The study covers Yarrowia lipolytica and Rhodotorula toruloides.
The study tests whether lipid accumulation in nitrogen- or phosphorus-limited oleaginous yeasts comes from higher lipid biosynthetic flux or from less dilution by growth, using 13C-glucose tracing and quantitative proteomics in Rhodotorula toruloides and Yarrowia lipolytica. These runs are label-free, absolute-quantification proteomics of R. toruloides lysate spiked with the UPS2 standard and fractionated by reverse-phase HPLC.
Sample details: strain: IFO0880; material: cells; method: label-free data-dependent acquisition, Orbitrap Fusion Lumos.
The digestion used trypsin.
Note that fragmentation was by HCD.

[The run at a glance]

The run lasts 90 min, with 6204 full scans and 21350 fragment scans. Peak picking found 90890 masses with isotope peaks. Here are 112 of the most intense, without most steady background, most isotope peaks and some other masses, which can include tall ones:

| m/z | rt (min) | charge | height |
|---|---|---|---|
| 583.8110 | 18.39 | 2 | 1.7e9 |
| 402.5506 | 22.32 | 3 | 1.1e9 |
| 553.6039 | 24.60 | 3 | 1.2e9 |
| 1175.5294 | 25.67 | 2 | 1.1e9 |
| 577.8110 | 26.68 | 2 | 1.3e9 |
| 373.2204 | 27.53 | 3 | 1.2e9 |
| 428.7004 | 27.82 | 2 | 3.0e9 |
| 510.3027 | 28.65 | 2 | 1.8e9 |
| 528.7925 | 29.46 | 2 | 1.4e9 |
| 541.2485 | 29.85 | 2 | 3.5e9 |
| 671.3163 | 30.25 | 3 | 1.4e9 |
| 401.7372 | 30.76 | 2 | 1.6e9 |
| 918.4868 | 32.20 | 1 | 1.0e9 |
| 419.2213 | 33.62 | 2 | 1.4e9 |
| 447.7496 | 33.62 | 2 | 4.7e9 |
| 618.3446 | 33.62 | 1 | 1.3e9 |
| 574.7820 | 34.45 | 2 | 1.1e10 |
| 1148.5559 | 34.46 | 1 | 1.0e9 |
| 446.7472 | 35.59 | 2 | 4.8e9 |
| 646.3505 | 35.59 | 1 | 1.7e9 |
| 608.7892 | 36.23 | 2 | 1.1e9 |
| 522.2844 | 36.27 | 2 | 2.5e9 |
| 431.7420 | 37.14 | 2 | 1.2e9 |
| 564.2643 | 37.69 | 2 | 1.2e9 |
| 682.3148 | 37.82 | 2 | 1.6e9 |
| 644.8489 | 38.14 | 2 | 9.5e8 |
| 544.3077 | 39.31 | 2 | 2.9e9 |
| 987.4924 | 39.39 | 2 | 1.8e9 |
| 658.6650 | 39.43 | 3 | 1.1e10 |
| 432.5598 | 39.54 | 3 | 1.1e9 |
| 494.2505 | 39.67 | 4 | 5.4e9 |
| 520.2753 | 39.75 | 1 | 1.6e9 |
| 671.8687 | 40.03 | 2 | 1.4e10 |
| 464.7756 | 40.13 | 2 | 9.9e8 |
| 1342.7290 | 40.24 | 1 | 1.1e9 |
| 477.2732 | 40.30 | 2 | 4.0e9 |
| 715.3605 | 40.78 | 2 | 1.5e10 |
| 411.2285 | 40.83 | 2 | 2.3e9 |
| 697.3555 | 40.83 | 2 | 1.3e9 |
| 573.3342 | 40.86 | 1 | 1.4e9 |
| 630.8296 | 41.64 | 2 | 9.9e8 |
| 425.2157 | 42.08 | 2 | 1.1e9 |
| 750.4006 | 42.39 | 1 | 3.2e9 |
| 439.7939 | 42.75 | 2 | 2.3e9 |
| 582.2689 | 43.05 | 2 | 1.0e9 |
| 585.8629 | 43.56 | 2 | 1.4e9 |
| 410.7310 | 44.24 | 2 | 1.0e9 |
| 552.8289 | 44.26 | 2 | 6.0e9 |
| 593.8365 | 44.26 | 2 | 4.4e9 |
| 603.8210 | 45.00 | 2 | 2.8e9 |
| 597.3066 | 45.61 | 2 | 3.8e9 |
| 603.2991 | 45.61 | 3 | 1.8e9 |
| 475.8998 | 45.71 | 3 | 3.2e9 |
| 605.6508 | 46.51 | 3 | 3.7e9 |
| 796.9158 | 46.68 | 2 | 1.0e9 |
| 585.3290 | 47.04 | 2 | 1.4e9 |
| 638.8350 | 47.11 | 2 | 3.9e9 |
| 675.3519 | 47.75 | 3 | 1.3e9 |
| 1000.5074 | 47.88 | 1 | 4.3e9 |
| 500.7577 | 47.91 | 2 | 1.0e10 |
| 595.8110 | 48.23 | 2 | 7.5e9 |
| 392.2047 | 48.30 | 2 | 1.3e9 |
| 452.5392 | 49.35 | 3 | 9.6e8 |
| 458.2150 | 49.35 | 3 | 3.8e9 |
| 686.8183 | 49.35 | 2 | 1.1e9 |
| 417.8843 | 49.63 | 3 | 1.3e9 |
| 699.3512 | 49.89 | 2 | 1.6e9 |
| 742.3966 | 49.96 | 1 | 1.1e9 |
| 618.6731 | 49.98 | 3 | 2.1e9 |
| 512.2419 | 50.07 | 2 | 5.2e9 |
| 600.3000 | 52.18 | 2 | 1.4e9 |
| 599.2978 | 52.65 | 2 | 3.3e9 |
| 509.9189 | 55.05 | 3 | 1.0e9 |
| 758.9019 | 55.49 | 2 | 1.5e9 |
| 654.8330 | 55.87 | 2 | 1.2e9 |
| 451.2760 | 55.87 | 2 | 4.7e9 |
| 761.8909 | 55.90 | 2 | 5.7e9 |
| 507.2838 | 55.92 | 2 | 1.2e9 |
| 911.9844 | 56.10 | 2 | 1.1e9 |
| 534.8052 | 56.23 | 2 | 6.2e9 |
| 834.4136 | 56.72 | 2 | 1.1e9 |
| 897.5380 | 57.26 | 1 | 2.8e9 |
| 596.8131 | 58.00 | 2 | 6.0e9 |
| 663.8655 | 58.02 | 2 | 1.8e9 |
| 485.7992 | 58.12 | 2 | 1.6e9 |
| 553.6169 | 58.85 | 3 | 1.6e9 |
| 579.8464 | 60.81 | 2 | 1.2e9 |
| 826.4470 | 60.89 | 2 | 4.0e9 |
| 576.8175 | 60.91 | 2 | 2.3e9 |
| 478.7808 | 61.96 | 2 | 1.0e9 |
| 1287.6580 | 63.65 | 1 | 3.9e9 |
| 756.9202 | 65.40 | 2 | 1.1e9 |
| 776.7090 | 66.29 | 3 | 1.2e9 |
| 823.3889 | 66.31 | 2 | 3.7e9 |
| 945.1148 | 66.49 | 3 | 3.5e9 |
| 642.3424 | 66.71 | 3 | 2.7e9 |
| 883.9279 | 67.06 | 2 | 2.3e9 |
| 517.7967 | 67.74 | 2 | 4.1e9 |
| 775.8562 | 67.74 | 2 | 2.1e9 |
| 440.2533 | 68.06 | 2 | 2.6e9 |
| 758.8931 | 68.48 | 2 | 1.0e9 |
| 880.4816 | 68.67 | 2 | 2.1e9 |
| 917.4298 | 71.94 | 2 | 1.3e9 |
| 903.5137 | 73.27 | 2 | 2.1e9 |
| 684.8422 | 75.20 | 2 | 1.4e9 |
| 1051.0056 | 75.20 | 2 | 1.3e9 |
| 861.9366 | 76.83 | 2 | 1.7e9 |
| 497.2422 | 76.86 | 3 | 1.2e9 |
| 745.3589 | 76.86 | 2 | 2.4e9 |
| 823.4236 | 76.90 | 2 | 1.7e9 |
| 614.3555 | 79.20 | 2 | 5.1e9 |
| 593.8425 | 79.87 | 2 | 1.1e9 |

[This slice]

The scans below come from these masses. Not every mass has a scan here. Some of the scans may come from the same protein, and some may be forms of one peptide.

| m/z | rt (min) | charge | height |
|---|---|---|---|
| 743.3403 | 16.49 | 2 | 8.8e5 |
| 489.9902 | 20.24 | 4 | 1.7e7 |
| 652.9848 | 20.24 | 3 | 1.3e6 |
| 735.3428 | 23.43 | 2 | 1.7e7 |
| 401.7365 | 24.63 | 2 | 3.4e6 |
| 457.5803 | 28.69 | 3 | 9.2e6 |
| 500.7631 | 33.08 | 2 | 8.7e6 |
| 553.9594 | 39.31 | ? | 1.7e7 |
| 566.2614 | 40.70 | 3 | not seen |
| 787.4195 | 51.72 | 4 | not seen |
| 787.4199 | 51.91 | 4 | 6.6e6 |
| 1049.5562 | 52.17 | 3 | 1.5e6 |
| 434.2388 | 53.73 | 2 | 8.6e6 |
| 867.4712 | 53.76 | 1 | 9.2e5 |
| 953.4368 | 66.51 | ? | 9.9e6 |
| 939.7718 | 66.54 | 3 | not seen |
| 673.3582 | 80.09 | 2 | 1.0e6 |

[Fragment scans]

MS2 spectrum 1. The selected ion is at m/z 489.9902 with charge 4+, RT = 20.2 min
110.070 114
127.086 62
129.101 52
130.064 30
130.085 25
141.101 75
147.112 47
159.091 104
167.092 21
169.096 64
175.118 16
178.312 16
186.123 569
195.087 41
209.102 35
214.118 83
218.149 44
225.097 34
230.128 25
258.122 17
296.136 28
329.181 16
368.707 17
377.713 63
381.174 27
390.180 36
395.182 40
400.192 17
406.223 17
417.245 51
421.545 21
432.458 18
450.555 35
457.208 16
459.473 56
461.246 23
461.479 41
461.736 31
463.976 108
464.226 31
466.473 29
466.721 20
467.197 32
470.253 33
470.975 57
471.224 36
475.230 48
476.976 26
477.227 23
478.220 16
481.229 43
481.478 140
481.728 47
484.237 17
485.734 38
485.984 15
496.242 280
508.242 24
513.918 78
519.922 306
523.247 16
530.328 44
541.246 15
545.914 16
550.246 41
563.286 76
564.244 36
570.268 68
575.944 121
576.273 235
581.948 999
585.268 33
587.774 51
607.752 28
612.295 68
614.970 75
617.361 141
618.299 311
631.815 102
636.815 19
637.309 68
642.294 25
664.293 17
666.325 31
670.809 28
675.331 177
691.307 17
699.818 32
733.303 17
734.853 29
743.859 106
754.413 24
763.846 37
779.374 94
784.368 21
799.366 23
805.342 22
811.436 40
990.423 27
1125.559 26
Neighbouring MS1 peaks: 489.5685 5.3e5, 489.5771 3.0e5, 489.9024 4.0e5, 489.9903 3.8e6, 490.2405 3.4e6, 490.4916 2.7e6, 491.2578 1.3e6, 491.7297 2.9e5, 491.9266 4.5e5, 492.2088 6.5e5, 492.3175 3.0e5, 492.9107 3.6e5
Sequence: NVWAHSHGEQGHSLAQAK
Probability correct: 99%
Peak assignments:
110.070	imm(H)
129.101	y1-H2O
130.085	y1-NH3
147.112	y1
159.091	imm(W)
167.092	internal HG-CO
186.123	a2
195.087	internal HG
209.102	internal AH
214.118	b2
218.149	y2
225.097	internal HS
230.128	internal WA-CO
258.122	internal WA
296.136	b5-NH3^2+
329.181	y3-NH3
368.707	y7-H2O^2+
377.713	y7^2+
395.182	internal WAH
400.192	b3
406.223	y8^2+
417.245	y4
421.545	y12^3+
450.555	y13^3+
461.246	y9-H2O^2+
461.479	y17^4+
461.736	y9-NH3^2+
470.253	y9^2+
485.734	precursor-NH3^4+
485.984	precursor-NH3^4+ M+1
496.242	y14^3+
519.922	y15^3+
530.328	y5
563.286	y11^2+
581.948	y16^3+
614.970	y17^3+
617.361	y6
631.815	y12^2+
666.325	y13-H2O^2+
675.331	y13^2+
734.853	y14-H2O^2+
743.859	y14^2+
754.413	y7
779.374	y15^2+
811.436	y8
1125.559	y11

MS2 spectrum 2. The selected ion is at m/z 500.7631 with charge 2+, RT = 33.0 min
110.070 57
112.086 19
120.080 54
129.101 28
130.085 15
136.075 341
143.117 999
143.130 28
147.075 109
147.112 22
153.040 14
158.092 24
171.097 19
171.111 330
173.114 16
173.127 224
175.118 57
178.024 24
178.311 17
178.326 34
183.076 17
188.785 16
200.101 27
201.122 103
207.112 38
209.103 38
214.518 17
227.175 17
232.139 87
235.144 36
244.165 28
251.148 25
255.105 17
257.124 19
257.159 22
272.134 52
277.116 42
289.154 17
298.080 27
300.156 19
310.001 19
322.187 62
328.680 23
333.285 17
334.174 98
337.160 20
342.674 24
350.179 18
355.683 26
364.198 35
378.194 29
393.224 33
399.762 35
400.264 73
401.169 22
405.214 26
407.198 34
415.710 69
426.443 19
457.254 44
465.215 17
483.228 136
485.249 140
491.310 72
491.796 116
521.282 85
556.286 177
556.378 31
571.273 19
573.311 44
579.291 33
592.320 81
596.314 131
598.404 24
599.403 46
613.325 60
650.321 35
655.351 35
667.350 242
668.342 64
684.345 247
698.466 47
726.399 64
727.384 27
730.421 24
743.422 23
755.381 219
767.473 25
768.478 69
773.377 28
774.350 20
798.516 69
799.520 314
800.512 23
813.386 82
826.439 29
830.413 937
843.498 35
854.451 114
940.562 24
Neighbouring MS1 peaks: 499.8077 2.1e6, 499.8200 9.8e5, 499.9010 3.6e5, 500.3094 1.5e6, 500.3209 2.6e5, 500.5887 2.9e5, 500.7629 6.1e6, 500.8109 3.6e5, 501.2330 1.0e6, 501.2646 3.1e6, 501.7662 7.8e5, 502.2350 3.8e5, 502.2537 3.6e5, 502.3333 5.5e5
Sequence: AVYALHAQAG
Probability correct: 99%
Peak assignments:
110.070	imm(H)
136.075	imm(Y)
143.117	a2
147.075	y2
171.111	b2
200.101	internal AQ
209.103	internal HA
251.148	internal LH
257.124	y3-H2O
322.187	internal ALH
334.174	b3
337.160	internal HAQ
393.224	internal ALHA
405.214	b4
407.198	y8-NH3^2+
415.710	y8^2+
483.228	y5
485.249	internal YALH
579.291	y6-NH3
596.314	y6
650.321	y7-NH3
655.351	b6
667.350	y7
726.399	b7
813.386	y8-NH3
830.413	y8
854.451	b8

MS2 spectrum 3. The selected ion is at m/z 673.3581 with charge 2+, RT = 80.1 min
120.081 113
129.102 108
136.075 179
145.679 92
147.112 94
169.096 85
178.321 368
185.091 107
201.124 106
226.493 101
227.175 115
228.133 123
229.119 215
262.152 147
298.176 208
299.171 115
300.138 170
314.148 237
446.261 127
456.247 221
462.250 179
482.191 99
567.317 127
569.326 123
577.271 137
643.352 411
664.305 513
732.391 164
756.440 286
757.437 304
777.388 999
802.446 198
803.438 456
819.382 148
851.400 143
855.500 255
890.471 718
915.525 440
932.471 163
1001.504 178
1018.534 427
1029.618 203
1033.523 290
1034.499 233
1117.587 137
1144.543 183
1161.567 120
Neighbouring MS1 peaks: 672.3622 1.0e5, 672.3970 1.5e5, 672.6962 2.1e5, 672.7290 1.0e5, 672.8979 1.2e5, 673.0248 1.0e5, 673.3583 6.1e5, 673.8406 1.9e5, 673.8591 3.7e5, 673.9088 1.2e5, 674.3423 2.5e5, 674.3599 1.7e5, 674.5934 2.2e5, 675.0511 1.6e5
Sequence: IDVQILSDWTR
Probability correct: 99%
Peak assignments:
201.124	a2
229.119	b2
456.247	b4
462.250	y3
569.326	b5
577.271	y4
664.305	y5
777.388	y6
890.471	y7
1001.504	y8-NH3
1018.534	y8
1117.587	y9
Probable second peptide in the scan: RSTVAQLVQTLEENDALK/3 at m/z 672.36, with y1 147.112, y4 446.261, b6 643.352, b7 756.440, b8 855.500

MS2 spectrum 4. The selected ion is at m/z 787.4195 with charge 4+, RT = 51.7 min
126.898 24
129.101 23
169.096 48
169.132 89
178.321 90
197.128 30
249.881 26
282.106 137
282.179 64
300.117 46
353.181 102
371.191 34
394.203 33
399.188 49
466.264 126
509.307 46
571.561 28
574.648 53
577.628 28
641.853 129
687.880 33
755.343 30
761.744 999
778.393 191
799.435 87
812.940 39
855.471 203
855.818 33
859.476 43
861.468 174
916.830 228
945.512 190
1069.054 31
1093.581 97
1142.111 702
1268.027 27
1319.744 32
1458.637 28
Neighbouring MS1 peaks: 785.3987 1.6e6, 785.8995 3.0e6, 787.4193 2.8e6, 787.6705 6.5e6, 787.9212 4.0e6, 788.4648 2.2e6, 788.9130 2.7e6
Sequence: DSPVPSPALPPAQPAPPKPPRPADEQPPPAK
Probability correct: 90%
Peak assignments:
129.101	y1-H2O
169.096	internal PA
169.132	internal PV-CO
197.128	internal PV
282.106	b3-H2O
282.179	internal PAL
300.117	b3
353.181	internal PSPA
371.191	a4
399.188	b4
466.264	internal PSPAL
509.307	y5
574.648	y16^3+
761.744	y22^3+
799.435	y23^3+
812.940	y15^2+
855.471	y25^3+
861.468	y16^2+
916.830	y27^3+
945.512	y18^2+
1093.581	y21^2+
1142.111	y22^2+

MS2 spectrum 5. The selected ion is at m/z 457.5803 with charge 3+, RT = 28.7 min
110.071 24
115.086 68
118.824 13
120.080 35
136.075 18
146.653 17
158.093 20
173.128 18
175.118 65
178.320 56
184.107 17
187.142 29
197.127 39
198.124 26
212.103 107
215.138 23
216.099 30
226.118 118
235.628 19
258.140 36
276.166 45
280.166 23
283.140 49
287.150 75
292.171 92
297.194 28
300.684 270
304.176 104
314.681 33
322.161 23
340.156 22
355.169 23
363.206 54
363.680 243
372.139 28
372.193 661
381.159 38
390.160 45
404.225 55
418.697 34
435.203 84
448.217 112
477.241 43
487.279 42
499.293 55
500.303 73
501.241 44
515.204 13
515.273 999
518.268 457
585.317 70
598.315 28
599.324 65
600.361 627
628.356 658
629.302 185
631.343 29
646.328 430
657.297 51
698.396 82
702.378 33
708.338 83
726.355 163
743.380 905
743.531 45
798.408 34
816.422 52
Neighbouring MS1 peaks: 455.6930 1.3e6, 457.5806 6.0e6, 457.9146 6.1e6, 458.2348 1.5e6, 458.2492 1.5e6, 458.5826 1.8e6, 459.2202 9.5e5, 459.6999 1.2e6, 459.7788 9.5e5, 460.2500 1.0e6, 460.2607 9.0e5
Sequence: no reliable match

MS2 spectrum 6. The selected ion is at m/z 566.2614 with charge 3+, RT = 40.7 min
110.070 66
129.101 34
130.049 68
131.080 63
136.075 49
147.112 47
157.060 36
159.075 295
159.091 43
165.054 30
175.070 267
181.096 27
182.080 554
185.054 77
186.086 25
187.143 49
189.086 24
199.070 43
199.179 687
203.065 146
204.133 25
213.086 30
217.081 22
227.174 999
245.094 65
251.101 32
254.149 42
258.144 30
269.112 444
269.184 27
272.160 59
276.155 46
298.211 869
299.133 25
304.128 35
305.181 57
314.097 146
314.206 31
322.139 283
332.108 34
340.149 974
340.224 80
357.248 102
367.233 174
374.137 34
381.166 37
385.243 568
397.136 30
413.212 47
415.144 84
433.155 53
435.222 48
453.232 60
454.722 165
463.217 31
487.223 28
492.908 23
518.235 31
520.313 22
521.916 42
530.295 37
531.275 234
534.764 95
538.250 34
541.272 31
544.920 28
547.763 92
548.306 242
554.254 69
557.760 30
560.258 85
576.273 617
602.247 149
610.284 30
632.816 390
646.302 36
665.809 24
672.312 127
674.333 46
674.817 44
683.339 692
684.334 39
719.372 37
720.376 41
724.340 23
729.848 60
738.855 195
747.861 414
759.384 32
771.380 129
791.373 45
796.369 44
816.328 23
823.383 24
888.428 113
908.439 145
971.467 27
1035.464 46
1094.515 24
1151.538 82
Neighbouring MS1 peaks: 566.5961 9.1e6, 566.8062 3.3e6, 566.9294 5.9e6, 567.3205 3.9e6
Sequence: DSETIGWHVMQHEK
Probability correct: 99%
Peak assignments:
110.070	imm(H)
129.101	y1-H2O
147.112	y1
159.091	imm(W)
175.070	a2
185.054	b2-H2O
203.065	b2
254.149	internal TIG-H2O
258.144	y2-H2O
272.160	internal TIG
276.155	y2
314.097	b3-H2O
332.108	b3
381.166	internal GWH
413.212	y3
415.144	b4-H2O
433.155	b4
454.722	y7^2+
541.272	y4
547.763	y8^2+
554.254	internal WHVM
560.258	precursor-H2O^3+
576.273	y9^2+
632.816	y10^2+
672.312	y5
674.333	y11-H2O^2+
683.339	y11^2+
738.855	y12-H2O^2+
747.861	y12^2+
771.380	y6
791.373	y13^2+
908.439	y7
1094.515	y8
1151.538	y9

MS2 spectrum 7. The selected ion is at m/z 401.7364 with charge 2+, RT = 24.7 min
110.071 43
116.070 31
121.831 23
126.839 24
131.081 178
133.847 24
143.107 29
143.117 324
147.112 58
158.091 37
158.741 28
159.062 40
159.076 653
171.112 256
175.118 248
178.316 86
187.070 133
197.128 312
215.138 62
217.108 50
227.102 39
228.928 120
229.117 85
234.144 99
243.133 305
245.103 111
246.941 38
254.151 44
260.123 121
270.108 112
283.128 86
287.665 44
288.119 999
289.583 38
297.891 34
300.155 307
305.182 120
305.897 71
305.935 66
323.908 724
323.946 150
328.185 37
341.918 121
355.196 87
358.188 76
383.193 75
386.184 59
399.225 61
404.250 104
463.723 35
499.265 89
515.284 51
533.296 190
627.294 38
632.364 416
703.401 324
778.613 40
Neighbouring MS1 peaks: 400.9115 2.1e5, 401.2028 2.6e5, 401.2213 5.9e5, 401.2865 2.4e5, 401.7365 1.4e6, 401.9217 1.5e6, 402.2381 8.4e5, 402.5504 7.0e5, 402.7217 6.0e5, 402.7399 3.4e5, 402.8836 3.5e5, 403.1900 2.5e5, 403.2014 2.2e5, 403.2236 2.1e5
Sequence: VAVEVASK
Probability correct: 98%
Peak assignments:
143.117	a2
147.112	y1
171.112	b2
234.144	y2
300.155	internal AVE
305.182	y3
328.185	internal VEV
399.225	b4
404.250	y4
515.284	y5-H2O
533.296	y5
632.364	y6
703.401	y7

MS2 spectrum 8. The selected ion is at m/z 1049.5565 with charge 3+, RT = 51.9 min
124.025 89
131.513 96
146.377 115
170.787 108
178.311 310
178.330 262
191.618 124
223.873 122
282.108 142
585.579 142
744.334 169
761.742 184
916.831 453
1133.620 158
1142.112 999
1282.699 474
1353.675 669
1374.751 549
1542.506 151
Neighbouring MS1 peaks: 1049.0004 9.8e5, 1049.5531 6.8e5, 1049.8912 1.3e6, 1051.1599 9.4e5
Sequence: DSPVPSPALPPAQPAPPKPPRPADEQPPPAK
Probability correct: 60%
Lower-ranked matches: something else, probability 40%
Peak assignments:
282.108	b3-H2O
1133.620	b23^2+
1142.112	y22^2+
1282.699	y25^2+
1374.751	y27^2+

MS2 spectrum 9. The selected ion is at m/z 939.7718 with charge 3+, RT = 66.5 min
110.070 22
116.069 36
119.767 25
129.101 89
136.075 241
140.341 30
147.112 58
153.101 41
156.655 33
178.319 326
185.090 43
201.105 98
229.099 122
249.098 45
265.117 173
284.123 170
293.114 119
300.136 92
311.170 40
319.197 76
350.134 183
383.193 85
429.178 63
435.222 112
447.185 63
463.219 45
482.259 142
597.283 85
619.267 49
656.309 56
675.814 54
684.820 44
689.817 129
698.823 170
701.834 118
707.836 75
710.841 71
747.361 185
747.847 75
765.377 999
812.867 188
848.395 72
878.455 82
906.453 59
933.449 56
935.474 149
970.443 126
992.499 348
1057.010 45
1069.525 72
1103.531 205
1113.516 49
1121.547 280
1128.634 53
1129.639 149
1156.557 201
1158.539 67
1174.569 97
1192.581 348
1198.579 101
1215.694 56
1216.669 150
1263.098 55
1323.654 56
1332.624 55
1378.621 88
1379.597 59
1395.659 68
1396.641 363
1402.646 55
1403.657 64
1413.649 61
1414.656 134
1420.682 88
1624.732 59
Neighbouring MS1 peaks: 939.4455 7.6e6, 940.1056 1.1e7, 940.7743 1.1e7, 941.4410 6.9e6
Sequence: unidentified

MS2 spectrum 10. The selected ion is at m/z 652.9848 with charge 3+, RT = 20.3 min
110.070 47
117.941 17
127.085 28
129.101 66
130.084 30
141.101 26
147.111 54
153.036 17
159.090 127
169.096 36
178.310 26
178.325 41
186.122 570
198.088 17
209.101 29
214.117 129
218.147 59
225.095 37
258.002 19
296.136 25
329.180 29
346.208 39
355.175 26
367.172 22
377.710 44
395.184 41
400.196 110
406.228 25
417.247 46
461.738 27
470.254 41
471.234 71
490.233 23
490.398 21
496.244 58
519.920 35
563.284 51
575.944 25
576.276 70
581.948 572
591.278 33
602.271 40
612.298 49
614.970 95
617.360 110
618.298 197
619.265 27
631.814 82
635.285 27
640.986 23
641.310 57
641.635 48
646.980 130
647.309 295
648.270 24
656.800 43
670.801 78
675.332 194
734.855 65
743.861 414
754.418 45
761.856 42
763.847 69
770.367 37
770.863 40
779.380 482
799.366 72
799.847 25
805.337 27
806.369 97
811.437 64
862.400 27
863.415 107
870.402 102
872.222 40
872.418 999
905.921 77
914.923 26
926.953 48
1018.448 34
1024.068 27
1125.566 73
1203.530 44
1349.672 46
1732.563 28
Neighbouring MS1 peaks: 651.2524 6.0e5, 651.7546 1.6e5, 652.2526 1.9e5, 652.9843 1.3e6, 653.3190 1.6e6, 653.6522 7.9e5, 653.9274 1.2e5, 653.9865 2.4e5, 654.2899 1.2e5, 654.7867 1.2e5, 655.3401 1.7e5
Same neutral mass as scan 1, in a different charge state and at about the same time. The peaks in common include that scan's y11^2+, y12^2+, y13^2+, y14^2+, y15^2+, y15^3+, y16^3+ and y17^3+.
Sequence: NVWAHSHGEQGHSLAQAK
Probability correct: 99%
Peak assignments:
110.070	imm(H)
129.101	y1-H2O
130.084	y1-NH3
147.111	y1
159.090	imm(W)
186.122	a2
209.101	internal AH
214.117	b2
218.147	y2
296.136	b5-NH3^2+
329.180	y3-NH3
346.208	y3
377.710	y7^2+
395.184	internal WAH
400.196	b3
406.228	y8^2+
417.247	y4
461.738	y9-NH3^2+
470.254	y9^2+
471.234	b4
519.920	y15^3+
563.284	y11^2+
581.948	y16^3+
602.271	b11^2+
614.970	y17^3+
617.360	y6
631.814	y12^2+
646.980	precursor-H2O^3+
647.309	precursor-NH3^3+
670.801	b12^2+
675.332	y13^2+
734.855	y14-H2O^2+
743.861	y14^2+
754.418	y7
761.856	b14-H2O^2+
770.367	y15-H2O^2+
770.863	b14^2+
779.380	y15^2+
806.369	b15^2+
811.437	y8
863.415	y16-H2O^2+
870.402	b16^2+
872.418	y16^2+
905.921	b17^2+
1018.448	b9
1125.566	y11
1203.530	b11
1349.672	y13

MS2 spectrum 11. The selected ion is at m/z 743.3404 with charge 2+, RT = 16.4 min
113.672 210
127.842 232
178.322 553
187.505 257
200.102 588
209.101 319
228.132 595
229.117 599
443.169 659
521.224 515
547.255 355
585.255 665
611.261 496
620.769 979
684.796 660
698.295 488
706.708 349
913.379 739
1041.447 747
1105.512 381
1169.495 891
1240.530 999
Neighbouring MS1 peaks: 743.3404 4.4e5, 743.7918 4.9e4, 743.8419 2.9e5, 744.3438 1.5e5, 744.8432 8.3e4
Sequence: AHSM(ox)PASSQQQAQV
Probability correct: 99%
Peak assignments:
200.102	internal QA
209.101	b2
228.132	y2-H2O
229.117	y2-NH3
443.169	b4
521.224	b10^2+
585.255	b11^2+
611.261	b6
620.769	b12^2+
684.796	b13^2+
698.295	b7
913.379	b9
1041.447	b10
1169.495	b11
1240.530	b12

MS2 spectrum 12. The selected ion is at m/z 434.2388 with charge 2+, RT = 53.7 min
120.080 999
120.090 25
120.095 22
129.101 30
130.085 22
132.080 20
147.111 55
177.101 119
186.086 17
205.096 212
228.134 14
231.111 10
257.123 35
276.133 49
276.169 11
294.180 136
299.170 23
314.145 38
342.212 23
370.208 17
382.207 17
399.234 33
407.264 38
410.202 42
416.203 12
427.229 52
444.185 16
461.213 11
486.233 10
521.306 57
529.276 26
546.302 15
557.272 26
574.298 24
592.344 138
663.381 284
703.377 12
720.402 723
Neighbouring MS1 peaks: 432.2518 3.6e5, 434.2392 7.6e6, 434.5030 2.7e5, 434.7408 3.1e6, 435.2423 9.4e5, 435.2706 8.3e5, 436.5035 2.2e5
Sequence: FGAANIFK
Probability correct: 99%
Peak assignments:
120.080	imm(F)
129.101	y1-H2O
130.085	y1-NH3
147.111	y1
177.101	a2
186.086	internal AN
205.096	b2
228.134	internal NI
257.123	internal AAN
276.133	b3
276.169	y2-H2O
294.180	y2
299.170	internal ANI
314.145	internal GAAN
370.208	internal AANI
407.264	y3
444.185	b5-NH3
461.213	b5
521.306	y4
546.302	a6
557.272	b6-NH3
574.298	b6
592.344	y5
663.381	y6
703.377	y7-NH3
720.402	y7

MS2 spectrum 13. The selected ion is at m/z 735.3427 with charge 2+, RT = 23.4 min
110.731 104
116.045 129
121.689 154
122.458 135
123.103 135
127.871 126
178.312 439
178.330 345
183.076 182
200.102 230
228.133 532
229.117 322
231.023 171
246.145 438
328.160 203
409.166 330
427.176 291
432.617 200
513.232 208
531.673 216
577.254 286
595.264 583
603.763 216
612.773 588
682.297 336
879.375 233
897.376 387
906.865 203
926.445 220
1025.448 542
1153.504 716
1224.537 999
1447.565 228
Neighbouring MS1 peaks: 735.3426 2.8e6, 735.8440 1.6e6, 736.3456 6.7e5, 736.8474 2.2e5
Relative to scan 11, this peptide measures about 16.00 Da lighter. Moved by the same mass, divided by the ion's charge: scan 11's b4 to 427.176, b6 to 595.264, b7 to 682.297, b10 to 1025.448, b10^2+ to 513.232.
Sequence: AHSMPASSQQQAQV
Probability correct: 99%
Peak assignments:
200.102	internal QA
228.133	y2-H2O
229.117	y2-NH3
246.145	y2
328.160	internal QQA
409.166	b4-H2O
427.176	b4
513.232	b10^2+
577.254	b11^2+
595.264	b6
603.763	b12-H2O^2+
612.773	b12^2+
682.297	b7
879.375	b9-H2O
1025.448	b10
1153.504	b11
1224.537	b12

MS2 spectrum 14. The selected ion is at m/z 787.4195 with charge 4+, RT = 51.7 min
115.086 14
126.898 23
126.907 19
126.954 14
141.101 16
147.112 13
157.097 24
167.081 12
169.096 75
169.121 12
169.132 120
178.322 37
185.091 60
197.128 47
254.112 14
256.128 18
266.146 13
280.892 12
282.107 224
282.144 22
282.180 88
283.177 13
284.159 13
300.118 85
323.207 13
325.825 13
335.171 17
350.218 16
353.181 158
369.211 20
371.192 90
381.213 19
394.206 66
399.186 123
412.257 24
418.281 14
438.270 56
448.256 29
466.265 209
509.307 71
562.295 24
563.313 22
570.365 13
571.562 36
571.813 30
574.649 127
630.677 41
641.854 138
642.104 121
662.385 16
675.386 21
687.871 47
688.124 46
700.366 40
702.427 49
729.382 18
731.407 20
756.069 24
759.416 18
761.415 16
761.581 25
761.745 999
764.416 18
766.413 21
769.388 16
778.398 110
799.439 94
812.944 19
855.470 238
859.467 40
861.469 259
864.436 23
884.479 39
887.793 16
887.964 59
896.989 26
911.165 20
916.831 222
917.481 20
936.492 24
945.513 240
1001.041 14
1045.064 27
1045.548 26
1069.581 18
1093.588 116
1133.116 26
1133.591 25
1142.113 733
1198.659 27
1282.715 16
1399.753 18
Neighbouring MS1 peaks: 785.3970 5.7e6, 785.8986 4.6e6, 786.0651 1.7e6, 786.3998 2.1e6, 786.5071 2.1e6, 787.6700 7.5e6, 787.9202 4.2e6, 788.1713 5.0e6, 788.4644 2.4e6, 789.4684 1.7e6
Same precursor as scan 4 and at about the same time. The peaks in common include scan 4's y16^3+, y18^2+, y21^2+, y22^2+, y22^3+, y23^3+, y25^3+ and y27^3+.
Sequence: DSPVPSPALPPAQPAPPKPPRPADEQPPPAK
Probability correct: 99%
Peak assignments:
141.101	internal PA-CO
147.112	y1
157.097	internal SP-CO
167.081	internal SP-H2O
169.096	internal PA
169.132	internal PV-CO
185.091	internal SP
197.128	internal PV
256.128	internal SPA
282.107	b3-H2O
282.144	internal PSP
282.180	internal PAL
284.159	internal SPV
300.118	b3
323.207	internal PPK
353.181	internal PSPA
369.211	internal SPAL
371.192	a4
381.213	internal SPVP
394.206	internal PPAQ
399.186	b4
412.257	y4
466.265	internal PSPAL
509.307	y5
562.295	internal PPAQPA
574.649	y16^3+
630.677	y18^3+
700.366	y13^2+
761.745	y22^3+
764.416	y14^2+
766.413	y7
799.439	y23^3+
812.944	y15^2+
855.470	y25^3+
861.469	y16^2+
864.436	b9
884.479	y26^3+
896.989	y17^2+
916.831	y27^3+
945.513	y18^2+
1001.041	y19-NH3^2+
1045.064	y20^2+
1093.588	y21^2+
1133.116	y22-H2O^2+
1133.591	y22-NH3^2+
1142.113	y22^2+
1198.659	y23^2+
1282.715	y25^2+

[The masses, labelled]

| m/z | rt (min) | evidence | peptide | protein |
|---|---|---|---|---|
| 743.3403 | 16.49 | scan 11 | AHSM(ox)PASSQQQAQV | SCAMP family-domain containing protein (A0A2T0A6X7) |
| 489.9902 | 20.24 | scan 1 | NVWAHSHGEQGHSLAQAK | SCAMP family-domain containing protein (A0A2T0A6X7) |
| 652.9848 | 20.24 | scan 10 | NVWAHSHGEQGHSLAQAK | SCAMP family-domain containing protein (A0A2T0A6X7) |
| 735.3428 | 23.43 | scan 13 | AHSMPASSQQQAQV | SCAMP family-domain containing protein (A0A2T0A6X7) |
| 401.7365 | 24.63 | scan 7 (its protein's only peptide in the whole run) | VAVEVASK | Cytidyltransferase-like domain-containing protein (A0A2T0A996) (rests on one peptide) |
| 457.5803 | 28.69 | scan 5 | not assigned | - |
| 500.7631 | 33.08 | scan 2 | AVYALHAQAG | Cleavage and polyadenylation specificity factor subunit 2 (A0A511KIM6) |
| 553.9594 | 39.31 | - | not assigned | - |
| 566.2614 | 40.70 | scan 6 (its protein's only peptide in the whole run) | DSETIGWHVMQHEK | ABM domain-containing protein (A0A0K3CN90) (rests on one peptide) |
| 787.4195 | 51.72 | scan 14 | DSPVPSPALPPAQPAPPKPPRPADEQPPPAK | BY PROTMAP: gi|472586536|gb|EMS24055.1| ATP-dependent DNA helicase Hrp3 [Rhodosporidium toruloides NP11] gi|647397939|emb|CDR41387.1| RHTO0S06e01398g1_1 [Rhodosporidium toruloides] (A0A0K3C841) |
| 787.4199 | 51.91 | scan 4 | DSPVPSPALPPAQPAPPKPPRPADEQPPPAK | BY PROTMAP: gi|472586536|gb|EMS24055.1| ATP-dependent DNA helicase Hrp3 [Rhodosporidium toruloides NP11] gi|647397939|emb|CDR41387.1| RHTO0S06e01398g1_1 [Rhodosporidium toruloides] (A0A0K3C841) |
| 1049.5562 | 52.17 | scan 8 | DSPVPSPALPPAQPAPPKPPRPADEQPPPAK (uncertain) | BY PROTMAP: gi|472586536|gb|EMS24055.1| ATP-dependent DNA helicase Hrp3 [Rhodosporidium toruloides NP11] gi|647397939|emb|CDR41387.1| RHTO0S06e01398g1_1 [Rhodosporidium toruloides] (A0A0K3C841), if the peptide is right |
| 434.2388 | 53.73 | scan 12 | FGAANIFK | BY PROTMAP: gi|472586536|gb|EMS24055.1| ATP-dependent DNA helicase Hrp3 [Rhodosporidium toruloides NP11] gi|647397939|emb|CDR41387.1| RHTO0S06e01398g1_1 [Rhodosporidium toruloides] (A0A0K3C841) |
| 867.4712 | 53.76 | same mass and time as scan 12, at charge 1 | FGAANIFK | BY PROTMAP: gi|472586536|gb|EMS24055.1| ATP-dependent DNA helicase Hrp3 [Rhodosporidium toruloides NP11] gi|647397939|emb|CDR41387.1| RHTO0S06e01398g1_1 [Rhodosporidium toruloides] (A0A0K3C841) |
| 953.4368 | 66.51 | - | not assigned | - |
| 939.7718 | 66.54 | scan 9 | not assigned | - |
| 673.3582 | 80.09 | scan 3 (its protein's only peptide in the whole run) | IDVQILSDWTR | BY PROTMAP: gi|472584333|gb|EMS21927.1| Rho guanyl-nucleotide exchange factor [Rhodosporidium toruloides NP11] gi|647395334|emb|CDR36662.1| RHTO0S02e05182g1_1 [Rhodosporidium toruloides] (A0A0K3CFW5) (rests on one peptide) |

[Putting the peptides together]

- Scans 1, 10, 11 and 13: 2 peptides of SCAMP family-domain containing protein (AAT19DRAFT_15335, A0A2T0A6X7). These scans cover residues 258-275 and 290-303 of its 303 residues.
- Scans 4, 12 and 14: 2 peptides of BY PROTMAP: gi|472586536|gb|EMS24055.1| ATP-dependent DNA helicase Hrp3 [Rhodosporidium toruloides NP11] gi|647397939|emb|CDR41387.1| RHTO0S06e01398g1_1 [Rhodosporidium toruloides] (FGENESH: predicted gene_2.58, A0A0K3C841). These scans cover residues 990-997 and 1517-1547 of its 1636 residues. Scan 8 may belong here too.